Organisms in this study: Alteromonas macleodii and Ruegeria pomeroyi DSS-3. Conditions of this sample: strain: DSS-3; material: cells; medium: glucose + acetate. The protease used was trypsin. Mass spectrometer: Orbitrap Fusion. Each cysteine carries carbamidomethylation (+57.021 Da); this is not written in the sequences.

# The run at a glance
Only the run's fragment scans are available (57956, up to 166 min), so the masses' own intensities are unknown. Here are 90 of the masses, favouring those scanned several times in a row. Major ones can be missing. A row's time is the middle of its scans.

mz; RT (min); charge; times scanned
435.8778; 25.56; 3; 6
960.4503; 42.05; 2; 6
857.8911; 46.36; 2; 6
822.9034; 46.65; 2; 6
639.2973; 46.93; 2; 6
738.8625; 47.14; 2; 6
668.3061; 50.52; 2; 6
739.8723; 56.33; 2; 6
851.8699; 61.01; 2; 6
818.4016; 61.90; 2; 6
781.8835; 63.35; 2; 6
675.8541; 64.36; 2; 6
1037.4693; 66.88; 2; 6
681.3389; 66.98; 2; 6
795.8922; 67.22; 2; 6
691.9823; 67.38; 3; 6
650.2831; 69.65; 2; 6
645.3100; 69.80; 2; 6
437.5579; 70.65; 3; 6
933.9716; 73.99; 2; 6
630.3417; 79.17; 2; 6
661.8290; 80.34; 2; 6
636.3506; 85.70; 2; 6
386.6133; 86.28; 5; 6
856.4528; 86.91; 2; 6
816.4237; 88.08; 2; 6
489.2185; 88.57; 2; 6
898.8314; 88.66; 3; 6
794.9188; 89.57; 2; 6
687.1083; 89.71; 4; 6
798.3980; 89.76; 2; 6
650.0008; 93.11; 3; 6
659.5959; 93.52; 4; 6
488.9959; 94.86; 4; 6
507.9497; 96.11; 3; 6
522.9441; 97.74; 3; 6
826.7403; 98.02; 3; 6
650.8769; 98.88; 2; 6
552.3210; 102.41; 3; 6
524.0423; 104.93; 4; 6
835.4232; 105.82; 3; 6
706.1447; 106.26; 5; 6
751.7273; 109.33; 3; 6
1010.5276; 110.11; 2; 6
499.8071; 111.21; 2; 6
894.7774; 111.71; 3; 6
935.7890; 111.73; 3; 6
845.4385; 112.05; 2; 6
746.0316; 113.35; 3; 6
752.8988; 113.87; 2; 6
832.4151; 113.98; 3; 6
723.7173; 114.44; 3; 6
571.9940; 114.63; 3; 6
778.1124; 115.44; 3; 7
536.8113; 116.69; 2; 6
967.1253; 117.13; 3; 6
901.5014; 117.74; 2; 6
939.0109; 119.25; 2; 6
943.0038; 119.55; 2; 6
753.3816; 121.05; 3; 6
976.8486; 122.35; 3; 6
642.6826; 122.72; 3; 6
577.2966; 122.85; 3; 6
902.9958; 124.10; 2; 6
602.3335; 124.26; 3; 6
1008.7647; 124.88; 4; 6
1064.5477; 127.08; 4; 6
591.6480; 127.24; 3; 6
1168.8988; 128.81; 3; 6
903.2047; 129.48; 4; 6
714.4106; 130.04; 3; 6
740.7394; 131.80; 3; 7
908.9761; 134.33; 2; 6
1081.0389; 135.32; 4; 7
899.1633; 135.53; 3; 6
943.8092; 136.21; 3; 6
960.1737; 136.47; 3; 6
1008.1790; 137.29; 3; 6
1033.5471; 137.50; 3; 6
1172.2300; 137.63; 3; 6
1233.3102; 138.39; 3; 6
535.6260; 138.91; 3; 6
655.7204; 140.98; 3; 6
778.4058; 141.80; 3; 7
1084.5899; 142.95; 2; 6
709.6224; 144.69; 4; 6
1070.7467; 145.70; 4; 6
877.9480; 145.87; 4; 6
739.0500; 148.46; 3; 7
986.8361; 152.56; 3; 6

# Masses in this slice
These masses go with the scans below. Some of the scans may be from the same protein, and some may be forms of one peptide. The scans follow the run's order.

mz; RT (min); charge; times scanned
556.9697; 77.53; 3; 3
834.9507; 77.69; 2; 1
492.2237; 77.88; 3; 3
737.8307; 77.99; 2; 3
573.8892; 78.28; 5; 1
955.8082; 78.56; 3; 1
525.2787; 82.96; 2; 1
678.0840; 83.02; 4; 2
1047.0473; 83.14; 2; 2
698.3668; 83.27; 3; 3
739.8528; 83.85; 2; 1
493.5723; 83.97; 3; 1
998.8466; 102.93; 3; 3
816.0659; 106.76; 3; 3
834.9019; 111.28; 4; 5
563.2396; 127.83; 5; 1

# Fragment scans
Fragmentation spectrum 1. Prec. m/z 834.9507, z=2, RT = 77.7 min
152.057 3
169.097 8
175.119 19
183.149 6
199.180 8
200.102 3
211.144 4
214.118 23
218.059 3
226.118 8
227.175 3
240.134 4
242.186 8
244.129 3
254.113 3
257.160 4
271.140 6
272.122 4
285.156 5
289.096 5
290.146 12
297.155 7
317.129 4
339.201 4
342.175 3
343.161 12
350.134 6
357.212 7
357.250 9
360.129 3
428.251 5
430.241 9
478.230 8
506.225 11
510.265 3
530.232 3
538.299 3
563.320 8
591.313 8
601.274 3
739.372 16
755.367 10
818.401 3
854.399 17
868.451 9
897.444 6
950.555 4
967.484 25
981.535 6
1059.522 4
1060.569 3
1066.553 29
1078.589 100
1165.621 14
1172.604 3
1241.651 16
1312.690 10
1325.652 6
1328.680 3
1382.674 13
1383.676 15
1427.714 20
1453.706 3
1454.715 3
Fragment annotation: 175.119 [y1 +R], 755.367 [y7], 868.451 [y8 +L], 981.535 [y9 +I], 1078.589 [y10 +P], 1241.651 [y11 +Y], 1312.690 [y12 +A], 1427.714 [y13 +D], 242.186 [b2 +LK], 357.212 [b3 +D], 428.251 [b4 +A], 591.313 [b5 +Y], 339.201 [b3-H2O], 1060.569 [b9-NH3], 563.320 [a5], 183.149 [int PI-CO], 199.180 [int IL-CO], 211.144 [int PI], 227.175 [int IL], 244.129 [int KD], 350.134 [int DAY], 478.230 [int KDAY]
Ranking:
* LKDAYPILYTSATGR (high, 99%)
From: Glycine dehydrogenase (decarboxylating) (gcvP, Q5LLG8)
Another precursor seems to contribute: AAAAGCVVIDNSSLYR/2 at m/z 833.91, with 214.118 [b3], 285.156 [b4], 342.175 [b5], 538.299 [y4], 601.274 [b7], 739.372 [y6], 854.399 [y7], 967.484 [y8], 1066.553 [y9], 1165.621 [y10], 1325.652 [y11], 1382.674 [y12], 1453.706 [y13]

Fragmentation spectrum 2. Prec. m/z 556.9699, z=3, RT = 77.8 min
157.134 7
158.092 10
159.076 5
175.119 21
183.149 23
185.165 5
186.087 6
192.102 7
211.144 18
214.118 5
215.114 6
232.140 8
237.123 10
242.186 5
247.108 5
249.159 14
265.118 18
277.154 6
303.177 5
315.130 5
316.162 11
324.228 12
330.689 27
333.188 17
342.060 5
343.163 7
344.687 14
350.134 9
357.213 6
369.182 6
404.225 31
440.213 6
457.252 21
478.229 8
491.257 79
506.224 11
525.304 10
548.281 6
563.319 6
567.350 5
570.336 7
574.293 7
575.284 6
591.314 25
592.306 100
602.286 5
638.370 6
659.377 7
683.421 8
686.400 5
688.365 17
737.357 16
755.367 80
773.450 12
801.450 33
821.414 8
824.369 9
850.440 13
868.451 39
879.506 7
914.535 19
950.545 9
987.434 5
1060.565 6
Same neutral mass as scan 1, at another charge and at about the same time. The peaks in common include that scan's b2, b3, b5, y1, y7 and y8.
Fragment annotation: 175.119 [y1 +R], 232.140 [y2 +G], 333.188 [y3 +T], 404.225 [y4 +A], 491.257 [y5 +S], 592.306 [y6 +T], 755.367 [y7 +Y], 868.451 [y8 +L], 242.186 [b2 +LK], 357.213 [b3 +D], 591.314 [b5 +AY], 688.365 [b6 +P], 344.687 [b6++], 801.450 [b7 +I], 914.535 [b8 +L], 158.092 [y1-NH3], 215.114 [y2-NH3], 316.162 [y3-NH3], 575.284 [y6-NH3], 737.357 [y7-H2O], 369.182 [y7-H2O++], 850.440 [y8-H2O], 574.293 [b5-NH3], 1060.565 [b9-NH3], 563.319 [a5], 773.450 [a7], 159.076 [int SA], 183.149 [int PI-CO], 211.144 [int PI], 237.123 [int YT-CO], 247.108 [int YT-H2O], 249.159 [int LY-CO], 265.118 [int YT], 277.154 [int LY], 324.228 [int PIL], 350.134 [int DAY], 478.229 [int KDAY]
Ranking:
* LKDAYPILYTSATGR (high, 99%)
From: Glycine dehydrogenase (decarboxylating) (gcvP, Q5LLG8)

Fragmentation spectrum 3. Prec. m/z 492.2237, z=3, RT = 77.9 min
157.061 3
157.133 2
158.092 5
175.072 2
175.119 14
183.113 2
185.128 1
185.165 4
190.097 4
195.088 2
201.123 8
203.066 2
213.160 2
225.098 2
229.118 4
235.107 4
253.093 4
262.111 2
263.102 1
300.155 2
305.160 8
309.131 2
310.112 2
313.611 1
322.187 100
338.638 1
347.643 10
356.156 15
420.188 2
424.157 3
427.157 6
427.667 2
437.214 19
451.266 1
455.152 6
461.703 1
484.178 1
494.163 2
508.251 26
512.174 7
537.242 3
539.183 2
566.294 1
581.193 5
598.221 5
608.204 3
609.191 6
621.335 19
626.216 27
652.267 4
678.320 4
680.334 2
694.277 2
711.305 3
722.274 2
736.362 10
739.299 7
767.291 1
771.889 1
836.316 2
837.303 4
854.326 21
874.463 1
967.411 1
Fragment annotation: 175.119 [y1 +R], 322.187 [y2 +F], 437.214 [y3 +D], 508.251 [y4 +A], 621.335 [y5 +L], 736.362 [y6 +D], 203.066 [b2 +SD], 455.152 [b4 +DH], 512.174 [b5 +G], 626.216 [b6 +N], 313.611 [b6++], 739.299 [b7 +I], 854.326 [b8 +D], 427.667 [b8++], 967.411 [b9 +L], 158.092 [y1-NH3], 305.160 [y2-NH3], 420.188 [y3-NH3], 494.163 [b5-H2O], 608.204 [b6-H2O], 609.191 [b6-NH3], 722.274 [b7-NH3], 836.316 [b8-H2O], 837.303 [b8-NH3], 175.072 [a2], 427.157 [a4], 484.178 [a5], 598.221 [a6], 711.305 [a7], 157.133 [int LA-CO], 185.128 [int LA], 195.088 [int HG], 201.123 [int ID-CO], 225.098 [int DH-CO], 229.118 [int ID], 235.107 [int DF-CO], 253.093 [int DH], 263.102 [int DF], 300.155 [int DLA], 309.131 [int HGN], 310.112 [int DHG], 424.157 [int DHGN]
Ranking:
* SDDHGNIDLADFR (high, 99%)
From: Glycine dehydrogenase (decarboxylating) (gcvP, Q5LLG8)

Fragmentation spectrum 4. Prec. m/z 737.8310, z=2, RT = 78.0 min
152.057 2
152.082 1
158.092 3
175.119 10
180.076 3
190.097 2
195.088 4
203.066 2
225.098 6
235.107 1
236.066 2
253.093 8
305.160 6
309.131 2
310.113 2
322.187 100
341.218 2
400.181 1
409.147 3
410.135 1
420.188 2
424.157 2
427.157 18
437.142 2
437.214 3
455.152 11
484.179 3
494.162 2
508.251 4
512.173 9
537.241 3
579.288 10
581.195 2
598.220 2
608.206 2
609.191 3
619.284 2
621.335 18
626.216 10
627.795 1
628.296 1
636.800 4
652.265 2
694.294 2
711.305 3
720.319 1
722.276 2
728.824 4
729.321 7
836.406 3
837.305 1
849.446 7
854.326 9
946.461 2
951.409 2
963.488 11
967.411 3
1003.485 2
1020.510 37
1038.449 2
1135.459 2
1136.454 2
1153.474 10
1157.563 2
Same neutral mass as scan 3, at another charge and at about the same time. Recurring here: that scan's b6, b8, b9, y1, y2, y3, y4 and y5.
Fragment annotation: 175.119 [y1 +R], 322.187 [y2 +F], 437.214 [y3 +D], 508.251 [y4 +A], 621.335 [y5 +L], 849.446 [y7 +ID], 963.488 [y8 +N], 1020.510 [y9 +G], 1157.563 [y10 +H], 579.288 [y10++], 636.800 [y11++ +D], 203.066 [b2 +SD], 455.152 [b4 +DH], 512.173 [b5 +G], 626.216 [b6 +N], 854.326 [b8 +ID], 967.411 [b9 +L], 1038.449 [b10 +A], 1153.474 [b11 +D], 158.092 [y1-NH3], 305.160 [y2-NH3], 420.188 [y3-NH3], 946.461 [y8-NH3], 1003.485 [y9-NH3], 627.795 [y11-H2O++], 437.142 [b4-H2O], 494.162 [b5-H2O], 608.206 [b6-H2O], 609.191 [b6-NH3], 722.276 [b7-NH3], 837.305 [b8-NH3], 1135.459 [b11-H2O], 1136.454 [b11-NH3], 427.157 [a4], 484.179 [a5], 598.220 [a6], 728.824 [prec-H2O++], 729.321 [prec-NH3++], 195.088 [int HG], 225.098 [int DH-CO], 253.093 [int DH], 309.131 [int HGN], 310.113 [int DHG], 400.181 [int GNID], 424.157 [int DHGN], 628.296 [y11-H2O++ isotope]
Ranking:
* SDDHGNIDLADFR (high, 99%)
From: Glycine dehydrogenase (decarboxylating) (gcvP, Q5LLG8)

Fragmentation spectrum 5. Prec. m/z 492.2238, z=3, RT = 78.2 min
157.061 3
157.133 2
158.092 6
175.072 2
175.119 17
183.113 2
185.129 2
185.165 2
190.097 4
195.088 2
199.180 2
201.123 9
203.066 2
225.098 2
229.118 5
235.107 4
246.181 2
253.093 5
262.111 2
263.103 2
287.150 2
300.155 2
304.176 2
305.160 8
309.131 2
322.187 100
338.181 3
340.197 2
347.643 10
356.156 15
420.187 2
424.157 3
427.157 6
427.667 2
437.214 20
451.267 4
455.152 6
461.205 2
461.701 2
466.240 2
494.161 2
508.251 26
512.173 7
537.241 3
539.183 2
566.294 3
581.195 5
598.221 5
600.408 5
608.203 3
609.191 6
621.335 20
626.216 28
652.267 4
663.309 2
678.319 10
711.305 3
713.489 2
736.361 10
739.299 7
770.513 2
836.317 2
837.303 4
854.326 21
The same precursor as scan 3 and at about the same time. The peaks in common include that scan's b8, b8++, y1, y2, y3, y4, y5 and y6.
Fragment annotation: 175.119 [y1 +R], 322.187 [y2 +F], 437.214 [y3 +D], 508.251 [y4 +A], 621.335 [y5 +L], 736.361 [y6 +D], 203.066 [b2 +SD], 455.152 [b4 +DH], 512.173 [b5 +G], 626.216 [b6 +N], 739.299 [b7 +I], 854.326 [b8 +D], 427.667 [b8++], 158.092 [y1-NH3], 304.176 [y2-H2O], 305.160 [y2-NH3], 420.187 [y3-NH3], 494.161 [b5-H2O], 608.203 [b6-H2O], 609.191 [b6-NH3], 836.317 [b8-H2O], 837.303 [b8-NH3], 175.072 [a2], 427.157 [a4], 598.221 [a6], 711.305 [a7], 157.133 [int LA-CO], 185.129 [int LA], 195.088 [int HG], 201.123 [int ID-CO], 225.098 [int DH-CO], 229.118 [int ID], 235.107 [int DF-CO], 253.093 [int DH], 263.103 [int DF], 300.155 [int DLA], 309.131 [int HGN], 424.157 [int DHGN]
Ranking:
* SDDHGNIDLADFR (high, 99%)
From: Glycine dehydrogenase (decarboxylating) (gcvP, Q5LLG8)

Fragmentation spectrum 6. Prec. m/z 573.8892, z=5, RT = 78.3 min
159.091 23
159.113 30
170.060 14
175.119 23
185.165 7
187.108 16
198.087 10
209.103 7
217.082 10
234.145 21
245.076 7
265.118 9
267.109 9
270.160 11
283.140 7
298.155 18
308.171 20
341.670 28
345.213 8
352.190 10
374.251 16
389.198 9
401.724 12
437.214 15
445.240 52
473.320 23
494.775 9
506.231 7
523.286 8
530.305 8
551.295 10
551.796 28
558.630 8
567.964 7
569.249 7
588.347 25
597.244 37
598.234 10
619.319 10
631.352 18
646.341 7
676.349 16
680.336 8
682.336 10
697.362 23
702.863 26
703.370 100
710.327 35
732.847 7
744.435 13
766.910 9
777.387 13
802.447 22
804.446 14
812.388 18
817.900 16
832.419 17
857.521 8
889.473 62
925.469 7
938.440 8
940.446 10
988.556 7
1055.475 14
Fragment annotation: 175.119 [y1 +R], 374.251 [y3 +AK], 473.320 [y4 +V], 588.347 [y5 +D], 703.370 [y6 +D], 352.190 [y6++], 802.447 [y7 +V], 401.724 [y7++], 889.473 [y8 +S], 445.240 [y8++], 494.775 [y9++ +V], 523.286 [y10++ +G], 551.796 [y11++ +G], 308.171 [b3 +VAH], 437.214 [b4 +E], 597.244 [b5 +C], 710.327 [b6 +I], 938.440 [b8 +LD], 817.900 [b14++], 569.249 [a5], 682.336 [a6], 159.113 [int VS-CO], 187.108 [int VS], 209.103 [int AH], 217.082 [int DT], 245.076 [int DE], 267.109 [int HE]
Ranking:
* VAHECILDTRPLNDEGGVSVDDVAKR (high, 99%)
From: Glycine dehydrogenase (decarboxylating) (gcvP, Q5LLG8)

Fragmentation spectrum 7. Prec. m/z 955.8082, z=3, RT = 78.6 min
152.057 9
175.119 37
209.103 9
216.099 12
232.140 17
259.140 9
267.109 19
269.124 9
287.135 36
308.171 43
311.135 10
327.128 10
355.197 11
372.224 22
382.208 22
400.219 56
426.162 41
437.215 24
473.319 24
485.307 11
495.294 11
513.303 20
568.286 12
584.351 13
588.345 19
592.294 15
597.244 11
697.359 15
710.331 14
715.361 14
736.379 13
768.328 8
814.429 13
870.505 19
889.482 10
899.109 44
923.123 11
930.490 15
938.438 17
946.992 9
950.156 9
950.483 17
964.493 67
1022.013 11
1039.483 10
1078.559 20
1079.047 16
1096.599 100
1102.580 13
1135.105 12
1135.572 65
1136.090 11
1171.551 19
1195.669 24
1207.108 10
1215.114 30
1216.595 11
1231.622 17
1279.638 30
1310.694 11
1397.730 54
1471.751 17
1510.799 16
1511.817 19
The same neutral mass as scan 6, at another charge and at about the same time. Recurring here: scan 6's b4, b5, b6, b8, y1, y4, y5 and y8.
Fragment annotation: 175.119 [y1 +R], 473.319 [y4 +VAK], 588.345 [y5 +D], 889.482 [y8 +SVD], 1102.580 [y11 +GGV], 1231.622 [y12 +E], 964.493 [y18++], 1022.013 [y19++ +D], 1078.559 [y20++ +L], 1135.105 [y21++ +I], 1215.114 [y22++ +C], 1279.638 [y23++ +E], 899.109 [y24+++ +H], 308.171 [b3 +VAH], 437.215 [b4 +E], 597.244 [b5 +C], 710.331 [b6 +I], 938.438 [b8 +LD], 1039.483 [b9 +T]
Ranking:
* VAHECILDTRPLNDEGGVSVDDVAKR (high, 99%)
From: Glycine dehydrogenase (decarboxylating) (gcvP, Q5LLG8)
Another precursor seems to contribute: TGGALISDVPEGPAKEAGLK/2 at m/z 955.52, with 216.099 [b3], 287.135 [b4], 400.219 [b5], 513.303 [b6], 715.361 [b8], 814.429 [b9], 870.505 [y9], 1096.599 [y11], 1195.669 [y12], 1310.694 [y13], 1397.730 [y14]

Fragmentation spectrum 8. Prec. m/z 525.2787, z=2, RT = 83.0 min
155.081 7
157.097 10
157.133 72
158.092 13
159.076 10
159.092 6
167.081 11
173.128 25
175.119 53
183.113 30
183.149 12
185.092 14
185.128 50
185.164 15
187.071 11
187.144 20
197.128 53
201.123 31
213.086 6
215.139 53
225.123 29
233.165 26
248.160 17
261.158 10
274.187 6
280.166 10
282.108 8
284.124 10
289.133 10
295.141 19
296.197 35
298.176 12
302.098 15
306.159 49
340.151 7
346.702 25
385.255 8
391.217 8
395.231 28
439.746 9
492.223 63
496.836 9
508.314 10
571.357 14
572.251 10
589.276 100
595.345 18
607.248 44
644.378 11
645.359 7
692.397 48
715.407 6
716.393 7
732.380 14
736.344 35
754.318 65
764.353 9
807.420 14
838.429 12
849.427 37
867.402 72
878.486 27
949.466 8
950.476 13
Fragment annotation: 175.119 [y1 +R], 306.159 [y2 +M], 492.223 [y4 +GE], 589.276 [y5 +P], 295.141 [y5++], 736.344 [y6 +F], 849.427 [y7 +L], 950.476 [y8 +T], 201.123 [b2 +VT], 158.092 [y1-NH3], 289.133 [y2-NH3], 572.251 [y5-NH3], 183.113 [b2-H2O], 296.197 [b3-H2O], 173.128 [a2], 284.124 [int PGE]
Ranking:
* VTLFPGEMR (fairly high, 90%)
From: Aromatic-rich family protein (SPO2096, Q5LRM9)

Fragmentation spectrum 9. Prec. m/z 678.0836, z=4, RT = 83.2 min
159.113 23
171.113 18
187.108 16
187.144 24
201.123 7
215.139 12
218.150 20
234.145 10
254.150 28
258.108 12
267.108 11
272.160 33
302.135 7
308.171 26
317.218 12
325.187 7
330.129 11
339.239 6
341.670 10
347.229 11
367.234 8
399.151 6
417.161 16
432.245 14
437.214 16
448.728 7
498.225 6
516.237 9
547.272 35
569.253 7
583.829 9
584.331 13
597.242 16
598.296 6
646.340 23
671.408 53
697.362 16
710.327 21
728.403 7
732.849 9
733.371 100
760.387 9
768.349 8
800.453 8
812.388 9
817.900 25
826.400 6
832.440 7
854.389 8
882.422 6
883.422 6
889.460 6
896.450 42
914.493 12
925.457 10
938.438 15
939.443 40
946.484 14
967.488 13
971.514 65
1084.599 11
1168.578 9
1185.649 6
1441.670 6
Compared with scan 7, the neutral mass is about 156.10 Da lighter. The peaks in common include scan 7's b3, b4, b5, b6 and b8. Shifted by that mass: that scan's y4 to 317.218 (y3 here), y5 to 432.245 (y4 here), y8 to 733.371 (y7 here), y11 to 946.484 (y10 here).
Fragment annotation: 218.150 [y2 +AK], 317.218 [y3 +V], 159.113 [y3++], 432.245 [y4 +D], 547.272 [y5 +D], 646.340 [y6 +V], 733.371 [y7 +S], 832.440 [y8 +V], 889.460 [y9 +G], 946.484 [y10 +G], 171.113 [b2 +VA], 308.171 [b3 +H], 437.214 [b4 +E], 597.242 [b5 +C], 710.327 [b6 +I], 938.438 [b8 +LD], 598.296 [b10++ +TR], 760.387 [b13++ +PLN], 817.900 [b14++ +D], 882.422 [b15++ +E], 939.443 [b17++ +GG], 201.123 [y2-NH3], 569.253 [a5], 187.108 [int VS], 267.108 [int HE], 302.135 [int SVD], 325.187 [int PLN], 330.129 [int VDD], 417.161 [int SVDD]
Ranking:
* VAHECILDTRPLNDEGGVSVDDVAK (high, 99%)
From: Glycine dehydrogenase (decarboxylating) (gcvP, Q5LLG8)
Another precursor seems to contribute: GITIGNEPGGILSK/2 at m/z 678.38, with 234.145 [y2], 272.160 [b3], 347.229 [y3], 671.408 [y7], 800.453 [y8], 896.450 [b10], 914.493 [y9], 971.514 [y10], 1084.599 [y11], 1185.649 [y12]

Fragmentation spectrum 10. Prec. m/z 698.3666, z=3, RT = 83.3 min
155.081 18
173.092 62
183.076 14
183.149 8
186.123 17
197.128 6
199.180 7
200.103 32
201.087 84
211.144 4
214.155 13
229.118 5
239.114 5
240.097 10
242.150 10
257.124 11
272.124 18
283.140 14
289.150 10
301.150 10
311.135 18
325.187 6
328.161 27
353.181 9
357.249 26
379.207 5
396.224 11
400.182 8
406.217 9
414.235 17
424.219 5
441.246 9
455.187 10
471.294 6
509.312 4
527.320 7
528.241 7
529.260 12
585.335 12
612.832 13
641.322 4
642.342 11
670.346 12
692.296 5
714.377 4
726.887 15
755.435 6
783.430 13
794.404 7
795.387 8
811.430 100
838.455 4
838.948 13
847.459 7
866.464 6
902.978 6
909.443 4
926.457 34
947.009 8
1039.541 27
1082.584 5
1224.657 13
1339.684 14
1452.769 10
Fragment annotation: 357.249 [y3 +PLK], 471.294 [y4 +N], 585.335 [y5 +N], 714.377 [y6 +E], 811.430 [y7 +P], 406.217 [y7++], 1039.541 [y9 +ID], 1224.657 [y11 +GK], 612.832 [y11++], 1339.684 [y12 +D], 670.346 [y12++], 1452.769 [y13 +I], 726.887 [y13++], 783.430 [y14++ +I], 847.459 [y15++ +Q], 947.009 [y17++ +AQ], 201.087 [b2 +AE], 272.124 [b3 +A], 400.182 [b4 +Q], 528.241 [b5 +Q], 641.322 [b6 +I], 926.457 [b9 +IDG], 794.404 [y7-NH3], 838.455 [y15-H2O++], 838.948 [y15-NH3++], 902.978 [y16-NH3++], 183.076 [b2-H2O], 173.092 [a2], 183.149 [int PL-CO], 186.123 [int GK], 200.103 [int AQ], 211.144 [int PL], 214.155 [int QI-CO], 229.118 [int ID], 242.150 [int QI], 257.124 [int QQ], 301.150 [int DGK], 325.187 [int NPL], 328.161 [int AQQ], 414.235 [int IDGK], 441.246 [int AQQI], 455.187 [int PENN]
Ranking:
* AEAQQIIDGKIDPENNPLK (high, 99%)
From: Glycine dehydrogenase (decarboxylating) (gcvP, Q5LLG8)

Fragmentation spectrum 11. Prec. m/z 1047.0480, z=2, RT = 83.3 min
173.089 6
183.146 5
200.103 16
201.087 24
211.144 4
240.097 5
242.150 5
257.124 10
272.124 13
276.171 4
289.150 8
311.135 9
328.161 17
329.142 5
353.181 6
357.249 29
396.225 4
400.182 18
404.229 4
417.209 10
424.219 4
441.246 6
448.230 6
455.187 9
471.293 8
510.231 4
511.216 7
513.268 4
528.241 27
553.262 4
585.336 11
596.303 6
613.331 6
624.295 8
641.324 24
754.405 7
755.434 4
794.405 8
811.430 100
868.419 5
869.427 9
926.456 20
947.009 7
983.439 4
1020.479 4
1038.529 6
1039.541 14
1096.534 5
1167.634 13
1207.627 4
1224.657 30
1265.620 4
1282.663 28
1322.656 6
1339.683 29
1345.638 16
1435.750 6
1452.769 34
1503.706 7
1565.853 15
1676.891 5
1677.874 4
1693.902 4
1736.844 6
Same neutral mass as scan 10, in a different charge state and at about the same time. Recurring here: that scan's y4, y5, y7, y9, y11, y12, y13 and y17++.
Fragment annotation: 357.249 [y3 +PLK], 471.293 [y4 +N], 585.336 [y5 +N], 811.430 [y7 +PE], 1039.541 [y9 +ID], 1224.657 [y11 +GK], 1339.683 [y12 +D], 1452.769 [y13 +I], 1565.853 [y14 +I], 1693.902 [y15 +Q], 947.009 [y17++ +AQ], 201.087 [b2 +AE], 272.124 [b3 +A], 400.182 [b4 +Q], 528.241 [b5 +Q], 641.324 [b6 +I], 754.405 [b7 +I], 926.456 [b9 +DG], 1167.634 [b11 +KI], 1282.663 [b12 +D], 1736.844 [b16], 794.405 [y7-NH3], 1207.627 [y11-NH3], 1322.656 [y12-NH3], 1435.750 [y13-NH3], 1676.891 [y15-NH3], 510.231 [b5-H2O], 511.216 [b5-NH3], 624.295 [b6-NH3], 173.089 [a2], 613.331 [a6], 1038.529 [prec-NH3++], 200.103 [int AQ], 211.144 [int PL], 242.150 [int QI], 257.124 [int QQ], 328.161 [int AQQ], 441.246 [int AQQI], 455.187 [int PENN]
Ranking:
* AEAQQIIDGKIDPENNPLK (high, 99%)
From: Glycine dehydrogenase (decarboxylating) (gcvP, Q5LLG8)

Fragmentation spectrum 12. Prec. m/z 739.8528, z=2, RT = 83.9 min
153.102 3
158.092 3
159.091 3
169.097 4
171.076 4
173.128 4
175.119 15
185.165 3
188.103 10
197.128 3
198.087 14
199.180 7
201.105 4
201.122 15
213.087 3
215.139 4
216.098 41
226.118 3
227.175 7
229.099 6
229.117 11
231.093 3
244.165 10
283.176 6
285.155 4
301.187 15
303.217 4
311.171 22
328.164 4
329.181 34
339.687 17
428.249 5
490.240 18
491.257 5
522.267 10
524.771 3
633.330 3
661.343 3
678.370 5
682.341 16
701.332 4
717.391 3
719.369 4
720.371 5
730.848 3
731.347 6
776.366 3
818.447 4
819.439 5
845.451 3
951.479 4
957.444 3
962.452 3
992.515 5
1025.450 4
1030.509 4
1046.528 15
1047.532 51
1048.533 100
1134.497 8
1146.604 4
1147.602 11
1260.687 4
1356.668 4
Fragment annotation: 175.119 [y1 +R], 522.267 [y4 +PYS], 678.370 [y5 +R], 490.240 [y7++ +WD], 682.341 [y11++], 229.117 [b2 +DL], 957.444 [b8], 158.092 [y1-NH3], 661.343 [y5-NH3], 776.366 [y6-NH3], 962.452 [y7-NH3], 1134.497 [y9-NH3], 201.122 [a2], 730.848 [prec-H2O++], 731.347 [prec-NH3++], 159.091 [imm. W]
Ranking:
* DLVGDWDRPYSR (high, 99%)
From: Glycine dehydrogenase (decarboxylating) (gcvP, Q5LLG8)

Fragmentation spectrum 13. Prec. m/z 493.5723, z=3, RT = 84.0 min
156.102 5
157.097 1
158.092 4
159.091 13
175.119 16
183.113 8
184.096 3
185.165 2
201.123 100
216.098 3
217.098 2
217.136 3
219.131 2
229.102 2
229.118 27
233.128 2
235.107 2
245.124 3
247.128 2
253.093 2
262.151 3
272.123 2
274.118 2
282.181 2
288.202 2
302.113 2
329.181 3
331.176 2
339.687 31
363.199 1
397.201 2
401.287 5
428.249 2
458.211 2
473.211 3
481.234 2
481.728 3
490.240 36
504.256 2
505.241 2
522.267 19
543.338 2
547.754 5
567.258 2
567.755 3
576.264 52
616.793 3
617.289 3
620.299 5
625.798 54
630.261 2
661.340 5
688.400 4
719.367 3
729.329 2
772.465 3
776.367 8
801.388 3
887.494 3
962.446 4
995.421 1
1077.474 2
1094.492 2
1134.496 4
Same neutral mass as scan 12, at another charge and at about the same time. Shared peaks include that scan's b2, y1, y4 and y7++.
Fragment annotation: 175.119 [y1 +R], 262.151 [y2 +S], 522.267 [y4 +PY], 339.687 [y5++ +R], 397.201 [y6++ +D], 490.240 [y7++ +W], 1094.492 [y8 +D], 547.754 [y8++], 576.264 [y9++ +G], 625.798 [y10++ +V], 229.118 [b2 +DL], 158.092 [y1-NH3], 245.124 [y2-NH3], 504.256 [y4-H2O], 505.241 [y4-NH3], 661.340 [y5-NH3], 331.176 [y5-NH3++], 776.367 [y6-NH3], 962.446 [y7-NH3], 481.234 [y7-H2O++], 481.728 [y7-NH3++], 1077.474 [y8-NH3], 1134.496 [y9-NH3], 567.258 [y9-H2O++], 567.755 [y9-NH3++], 616.793 [y10-H2O++], 617.289 [y10-NH3++], 201.123 [a2], 157.097 [int VG], 272.123 [int VGD], 274.118 [int DW-CO], 302.113 [int DW], 458.211 [int WDR], 159.091 [imm. W]
Ranking:
* DLVGDWDRPYSR (high, 99%)
From: Glycine dehydrogenase (decarboxylating) (gcvP, Q5LLG8)

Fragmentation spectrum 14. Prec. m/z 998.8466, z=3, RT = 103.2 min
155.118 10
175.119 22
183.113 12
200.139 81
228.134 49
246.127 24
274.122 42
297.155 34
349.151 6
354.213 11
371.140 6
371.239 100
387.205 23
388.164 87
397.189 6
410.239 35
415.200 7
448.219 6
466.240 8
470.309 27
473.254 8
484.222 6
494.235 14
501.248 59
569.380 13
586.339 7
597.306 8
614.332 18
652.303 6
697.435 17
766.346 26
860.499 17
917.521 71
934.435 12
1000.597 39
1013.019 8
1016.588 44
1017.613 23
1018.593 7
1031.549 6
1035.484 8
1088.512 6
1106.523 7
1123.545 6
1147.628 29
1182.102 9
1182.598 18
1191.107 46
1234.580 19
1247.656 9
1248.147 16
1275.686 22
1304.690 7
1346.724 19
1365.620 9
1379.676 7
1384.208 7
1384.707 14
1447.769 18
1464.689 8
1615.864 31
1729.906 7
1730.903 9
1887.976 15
Fragment annotation: 175.119 [y1 +R], 371.239 [y3 +PV], 470.309 [y4 +V], 569.380 [y5 +V], 697.435 [y6 +Q], 860.499 [y7 +Y], 917.521 [y8 +G], 1016.588 [y9 +V], 1147.628 [y10 +M], 1275.686 [y11 +Q], 1346.724 [y12 +A], 1447.769 [y13 +T], 1615.864 [y15 +PA], 1729.906 [y16 +N], 1887.976 [y18 +GT], 1013.019 [y19++ +H], 1191.107 [y23++], 1247.656 [y24++ +I], 1384.208 [y26++ +CL], 228.134 [b2 +NI], 388.164 [b3 +C], 501.248 [b4 +L], 614.332 [b5 +I], 1379.676 [b13], 354.213 [y3-NH3], 1182.102 [y23-H2O++], 1182.598 [y23-NH3++], 371.140 [b3-NH3], 484.222 [b4-NH3], 597.306 [b5-NH3], 200.139 [a2], 473.254 [a4], 586.339 [a5], 246.127 [int IC-CO], 274.122 [int IC], 349.151 [int GYQ], 387.205 [int ICL], 448.219 [int VGYQ], 494.235 [int PTSAH], 1248.147 [y24++ isotope], 1384.707 [y26++ isotope], 1730.903 [y16 isotope]
Ranking:
* NICLIPTSAHGTNPATAQMVGYQVVPVR (high, 99%)
From: Glycine dehydrogenase (decarboxylating) (gcvP, Q5LLG8)

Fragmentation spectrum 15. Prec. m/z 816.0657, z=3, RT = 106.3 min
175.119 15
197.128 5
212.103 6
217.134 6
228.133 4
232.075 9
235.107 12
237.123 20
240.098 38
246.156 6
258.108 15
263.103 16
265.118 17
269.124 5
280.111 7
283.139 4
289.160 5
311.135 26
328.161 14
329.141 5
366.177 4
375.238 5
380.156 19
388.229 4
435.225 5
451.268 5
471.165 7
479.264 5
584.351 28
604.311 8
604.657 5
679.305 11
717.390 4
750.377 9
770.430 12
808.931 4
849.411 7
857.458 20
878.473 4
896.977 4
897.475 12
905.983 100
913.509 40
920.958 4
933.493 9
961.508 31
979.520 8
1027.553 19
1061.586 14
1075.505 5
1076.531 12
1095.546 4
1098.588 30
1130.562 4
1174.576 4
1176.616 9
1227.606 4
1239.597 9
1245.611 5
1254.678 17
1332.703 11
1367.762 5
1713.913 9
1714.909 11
Fragment annotation: 175.119 [y1 +R], 289.160 [y2 +N], 388.229 [y3 +V], 584.351 [y5 +PV], 770.430 [y6 +W], 933.493 [y7 +Y], 1061.586 [y8 +K], 1176.616 [y9 +D], 1332.703 [y11 +GV], 808.931 [y14++ +GNL], 1713.913 [y15 +P], 857.458 [y15++], 905.983 [y16++ +P], 979.520 [y17++ +F], 258.108 [b2 +EQ], 329.141 [b3 +A], 896.977 [y16-H2O++], 897.475 [y16-NH3++], 240.098 [b2-H2O], 311.135 [b3-H2O], 471.165 [b4-H2O], 197.128 [int PV], 228.133 [int NL], 232.075 [int AC], 269.124 [int PGN], 366.177 [int PPGN], 479.264 [int PPGNL], 1714.909 [y15 isotope]
Ranking:
* EQACFPPGNLGVDKYWPVVNR (fairly high, 90%)
From: Glycine dehydrogenase (decarboxylating) (gcvP, Q5LLG8)

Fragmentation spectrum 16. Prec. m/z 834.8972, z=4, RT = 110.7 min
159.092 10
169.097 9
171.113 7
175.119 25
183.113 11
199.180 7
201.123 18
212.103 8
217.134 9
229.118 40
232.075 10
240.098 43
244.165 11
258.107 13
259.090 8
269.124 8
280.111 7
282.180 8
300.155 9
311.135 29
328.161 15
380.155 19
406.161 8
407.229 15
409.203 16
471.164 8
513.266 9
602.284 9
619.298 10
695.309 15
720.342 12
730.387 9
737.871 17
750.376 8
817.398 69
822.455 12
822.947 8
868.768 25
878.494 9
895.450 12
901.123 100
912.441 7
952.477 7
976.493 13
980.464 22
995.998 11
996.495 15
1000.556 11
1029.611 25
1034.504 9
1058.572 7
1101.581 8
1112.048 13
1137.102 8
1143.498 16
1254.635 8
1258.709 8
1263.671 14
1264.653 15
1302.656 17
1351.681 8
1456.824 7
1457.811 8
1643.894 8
Relative to scan 15, this peptide measures about 890.38 Da heavier. Shared peaks include scan 15's b2 and y1. Shifted by that mass, divided by the ion's charge: that scan's y15++ to 1302.656 (y23++ here).
Fragment annotation: 175.119 [y1 +R], 695.309 [y6], 737.871 [y13++], 912.441 [y15++ +YW], 976.493 [y16++ +K], 1112.048 [y19++ +GVD], 1302.656 [y23++], 868.768 [y23+++], 901.123 [y24+++ +P], 258.107 [b2 +EQ], 980.464 [b17++], 240.098 [b2-H2O], 311.135 [b3-H2O], 471.164 [b4-H2O], 171.113 [int LG], 232.075 [int AC], 269.124 [int PGN], 159.092 [imm. W]
Ranking:
* EQACFPPGNLGVDKYWPVVNRVDNAYGDR (fairly high, 90%)
From: Glycine dehydrogenase (decarboxylating) (gcvP, Q5LLG8)

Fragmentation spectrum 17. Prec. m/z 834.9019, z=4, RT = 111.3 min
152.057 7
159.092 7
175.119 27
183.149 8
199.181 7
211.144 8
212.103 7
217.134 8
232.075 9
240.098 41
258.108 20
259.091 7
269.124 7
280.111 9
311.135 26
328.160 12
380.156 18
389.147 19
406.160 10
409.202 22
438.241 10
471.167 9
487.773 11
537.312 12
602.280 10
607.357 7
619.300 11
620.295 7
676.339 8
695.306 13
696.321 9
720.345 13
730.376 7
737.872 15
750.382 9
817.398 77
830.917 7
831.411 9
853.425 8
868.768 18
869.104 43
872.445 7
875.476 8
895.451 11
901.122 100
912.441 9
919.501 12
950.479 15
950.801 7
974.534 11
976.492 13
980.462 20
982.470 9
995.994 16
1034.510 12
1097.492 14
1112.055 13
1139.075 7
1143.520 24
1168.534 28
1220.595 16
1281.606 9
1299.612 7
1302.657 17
The same precursor as scan 16. Recurring here: that scan's y6, y13++, y15++, y16++, y19++, y23++, y23+++ and y24+++.
Fragment annotation: 175.119 [y1 +R], 695.306 [y6], 737.872 [y13++], 830.917 [y14++ +W], 912.441 [y15++ +Y], 976.492 [y16++ +K], 1112.055 [y19++ +GVD], 817.398 [y21+++ +NL], 1302.657 [y23++ +PG], 868.768 [y23+++], 901.122 [y24+++ +P], 258.108 [b2 +EQ], 980.462 [b17++], 240.098 [b2-H2O], 311.135 [b3-H2O], 471.167 [b4-H2O], 1097.492 [b10-NH3], 232.075 [int AC], 269.124 [int PGN], 159.092 [imm. W], 869.104 [y23+++ isotope]
Ranking:
* EQACFPPGNLGVDKYWPVVNRVDNAYGDR (fairly high, 90%)
From: Glycine dehydrogenase (decarboxylating) (gcvP, Q5LLG8)

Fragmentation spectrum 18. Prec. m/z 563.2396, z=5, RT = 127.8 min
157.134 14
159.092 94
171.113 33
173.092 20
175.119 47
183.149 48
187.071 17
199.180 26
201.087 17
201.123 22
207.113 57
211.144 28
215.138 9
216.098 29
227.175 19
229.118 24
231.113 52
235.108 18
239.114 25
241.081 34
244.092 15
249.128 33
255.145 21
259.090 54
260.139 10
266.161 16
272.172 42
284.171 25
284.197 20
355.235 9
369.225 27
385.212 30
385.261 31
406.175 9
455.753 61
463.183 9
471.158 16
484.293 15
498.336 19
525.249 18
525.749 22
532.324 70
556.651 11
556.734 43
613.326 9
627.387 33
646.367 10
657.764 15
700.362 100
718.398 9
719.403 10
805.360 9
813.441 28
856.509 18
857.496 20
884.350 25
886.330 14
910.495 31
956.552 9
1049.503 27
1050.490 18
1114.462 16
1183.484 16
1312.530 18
Fragment annotation: none made
Ranking: unknown

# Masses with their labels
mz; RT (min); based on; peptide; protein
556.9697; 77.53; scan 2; LKDAYPILYTSATGR; gcvP
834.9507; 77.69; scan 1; LKDAYPILYTSATGR; gcvP
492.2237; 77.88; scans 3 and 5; SDDHGNIDLADFR; gcvP
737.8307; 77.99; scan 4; SDDHGNIDLADFR; gcvP
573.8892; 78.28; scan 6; VAHECILDTRPLNDEGGVSVDDVAKR; gcvP
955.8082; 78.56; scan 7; VAHECILDTRPLNDEGGVSVDDVAKR; gcvP
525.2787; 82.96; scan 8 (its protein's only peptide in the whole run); VTLFPGEMR; Aromatic-rich family protein (Q5LRM9) (rests on one peptide)
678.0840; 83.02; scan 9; VAHECILDTRPLNDEGGVSVDDVAK; gcvP
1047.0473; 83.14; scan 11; AEAQQIIDGKIDPENNPLK; gcvP
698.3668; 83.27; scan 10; AEAQQIIDGKIDPENNPLK; gcvP
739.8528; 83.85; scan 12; DLVGDWDRPYSR; gcvP
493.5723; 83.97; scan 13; DLVGDWDRPYSR; gcvP
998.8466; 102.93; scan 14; NICLIPTSAHGTNPATAQMVGYQVVPVR; gcvP
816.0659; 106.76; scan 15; EQACFPPGNLGVDKYWPVVNR; gcvP
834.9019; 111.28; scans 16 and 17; EQACFPPGNLGVDKYWPVVNRVDNAYGDR; gcvP
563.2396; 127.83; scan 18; not assigned; -

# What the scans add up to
- Scans 1, 2, 3, 4, 5, 6, 7, 9, 10, 11, 12, 13, 14, 15, 16 and 17: 9 peptides of Glycine dehydrogenase (decarboxylating) (gcvP, Q5LLG8). These scans cover residues 590-630, 785-825, 869-887 and 895-935 of its 952 residues.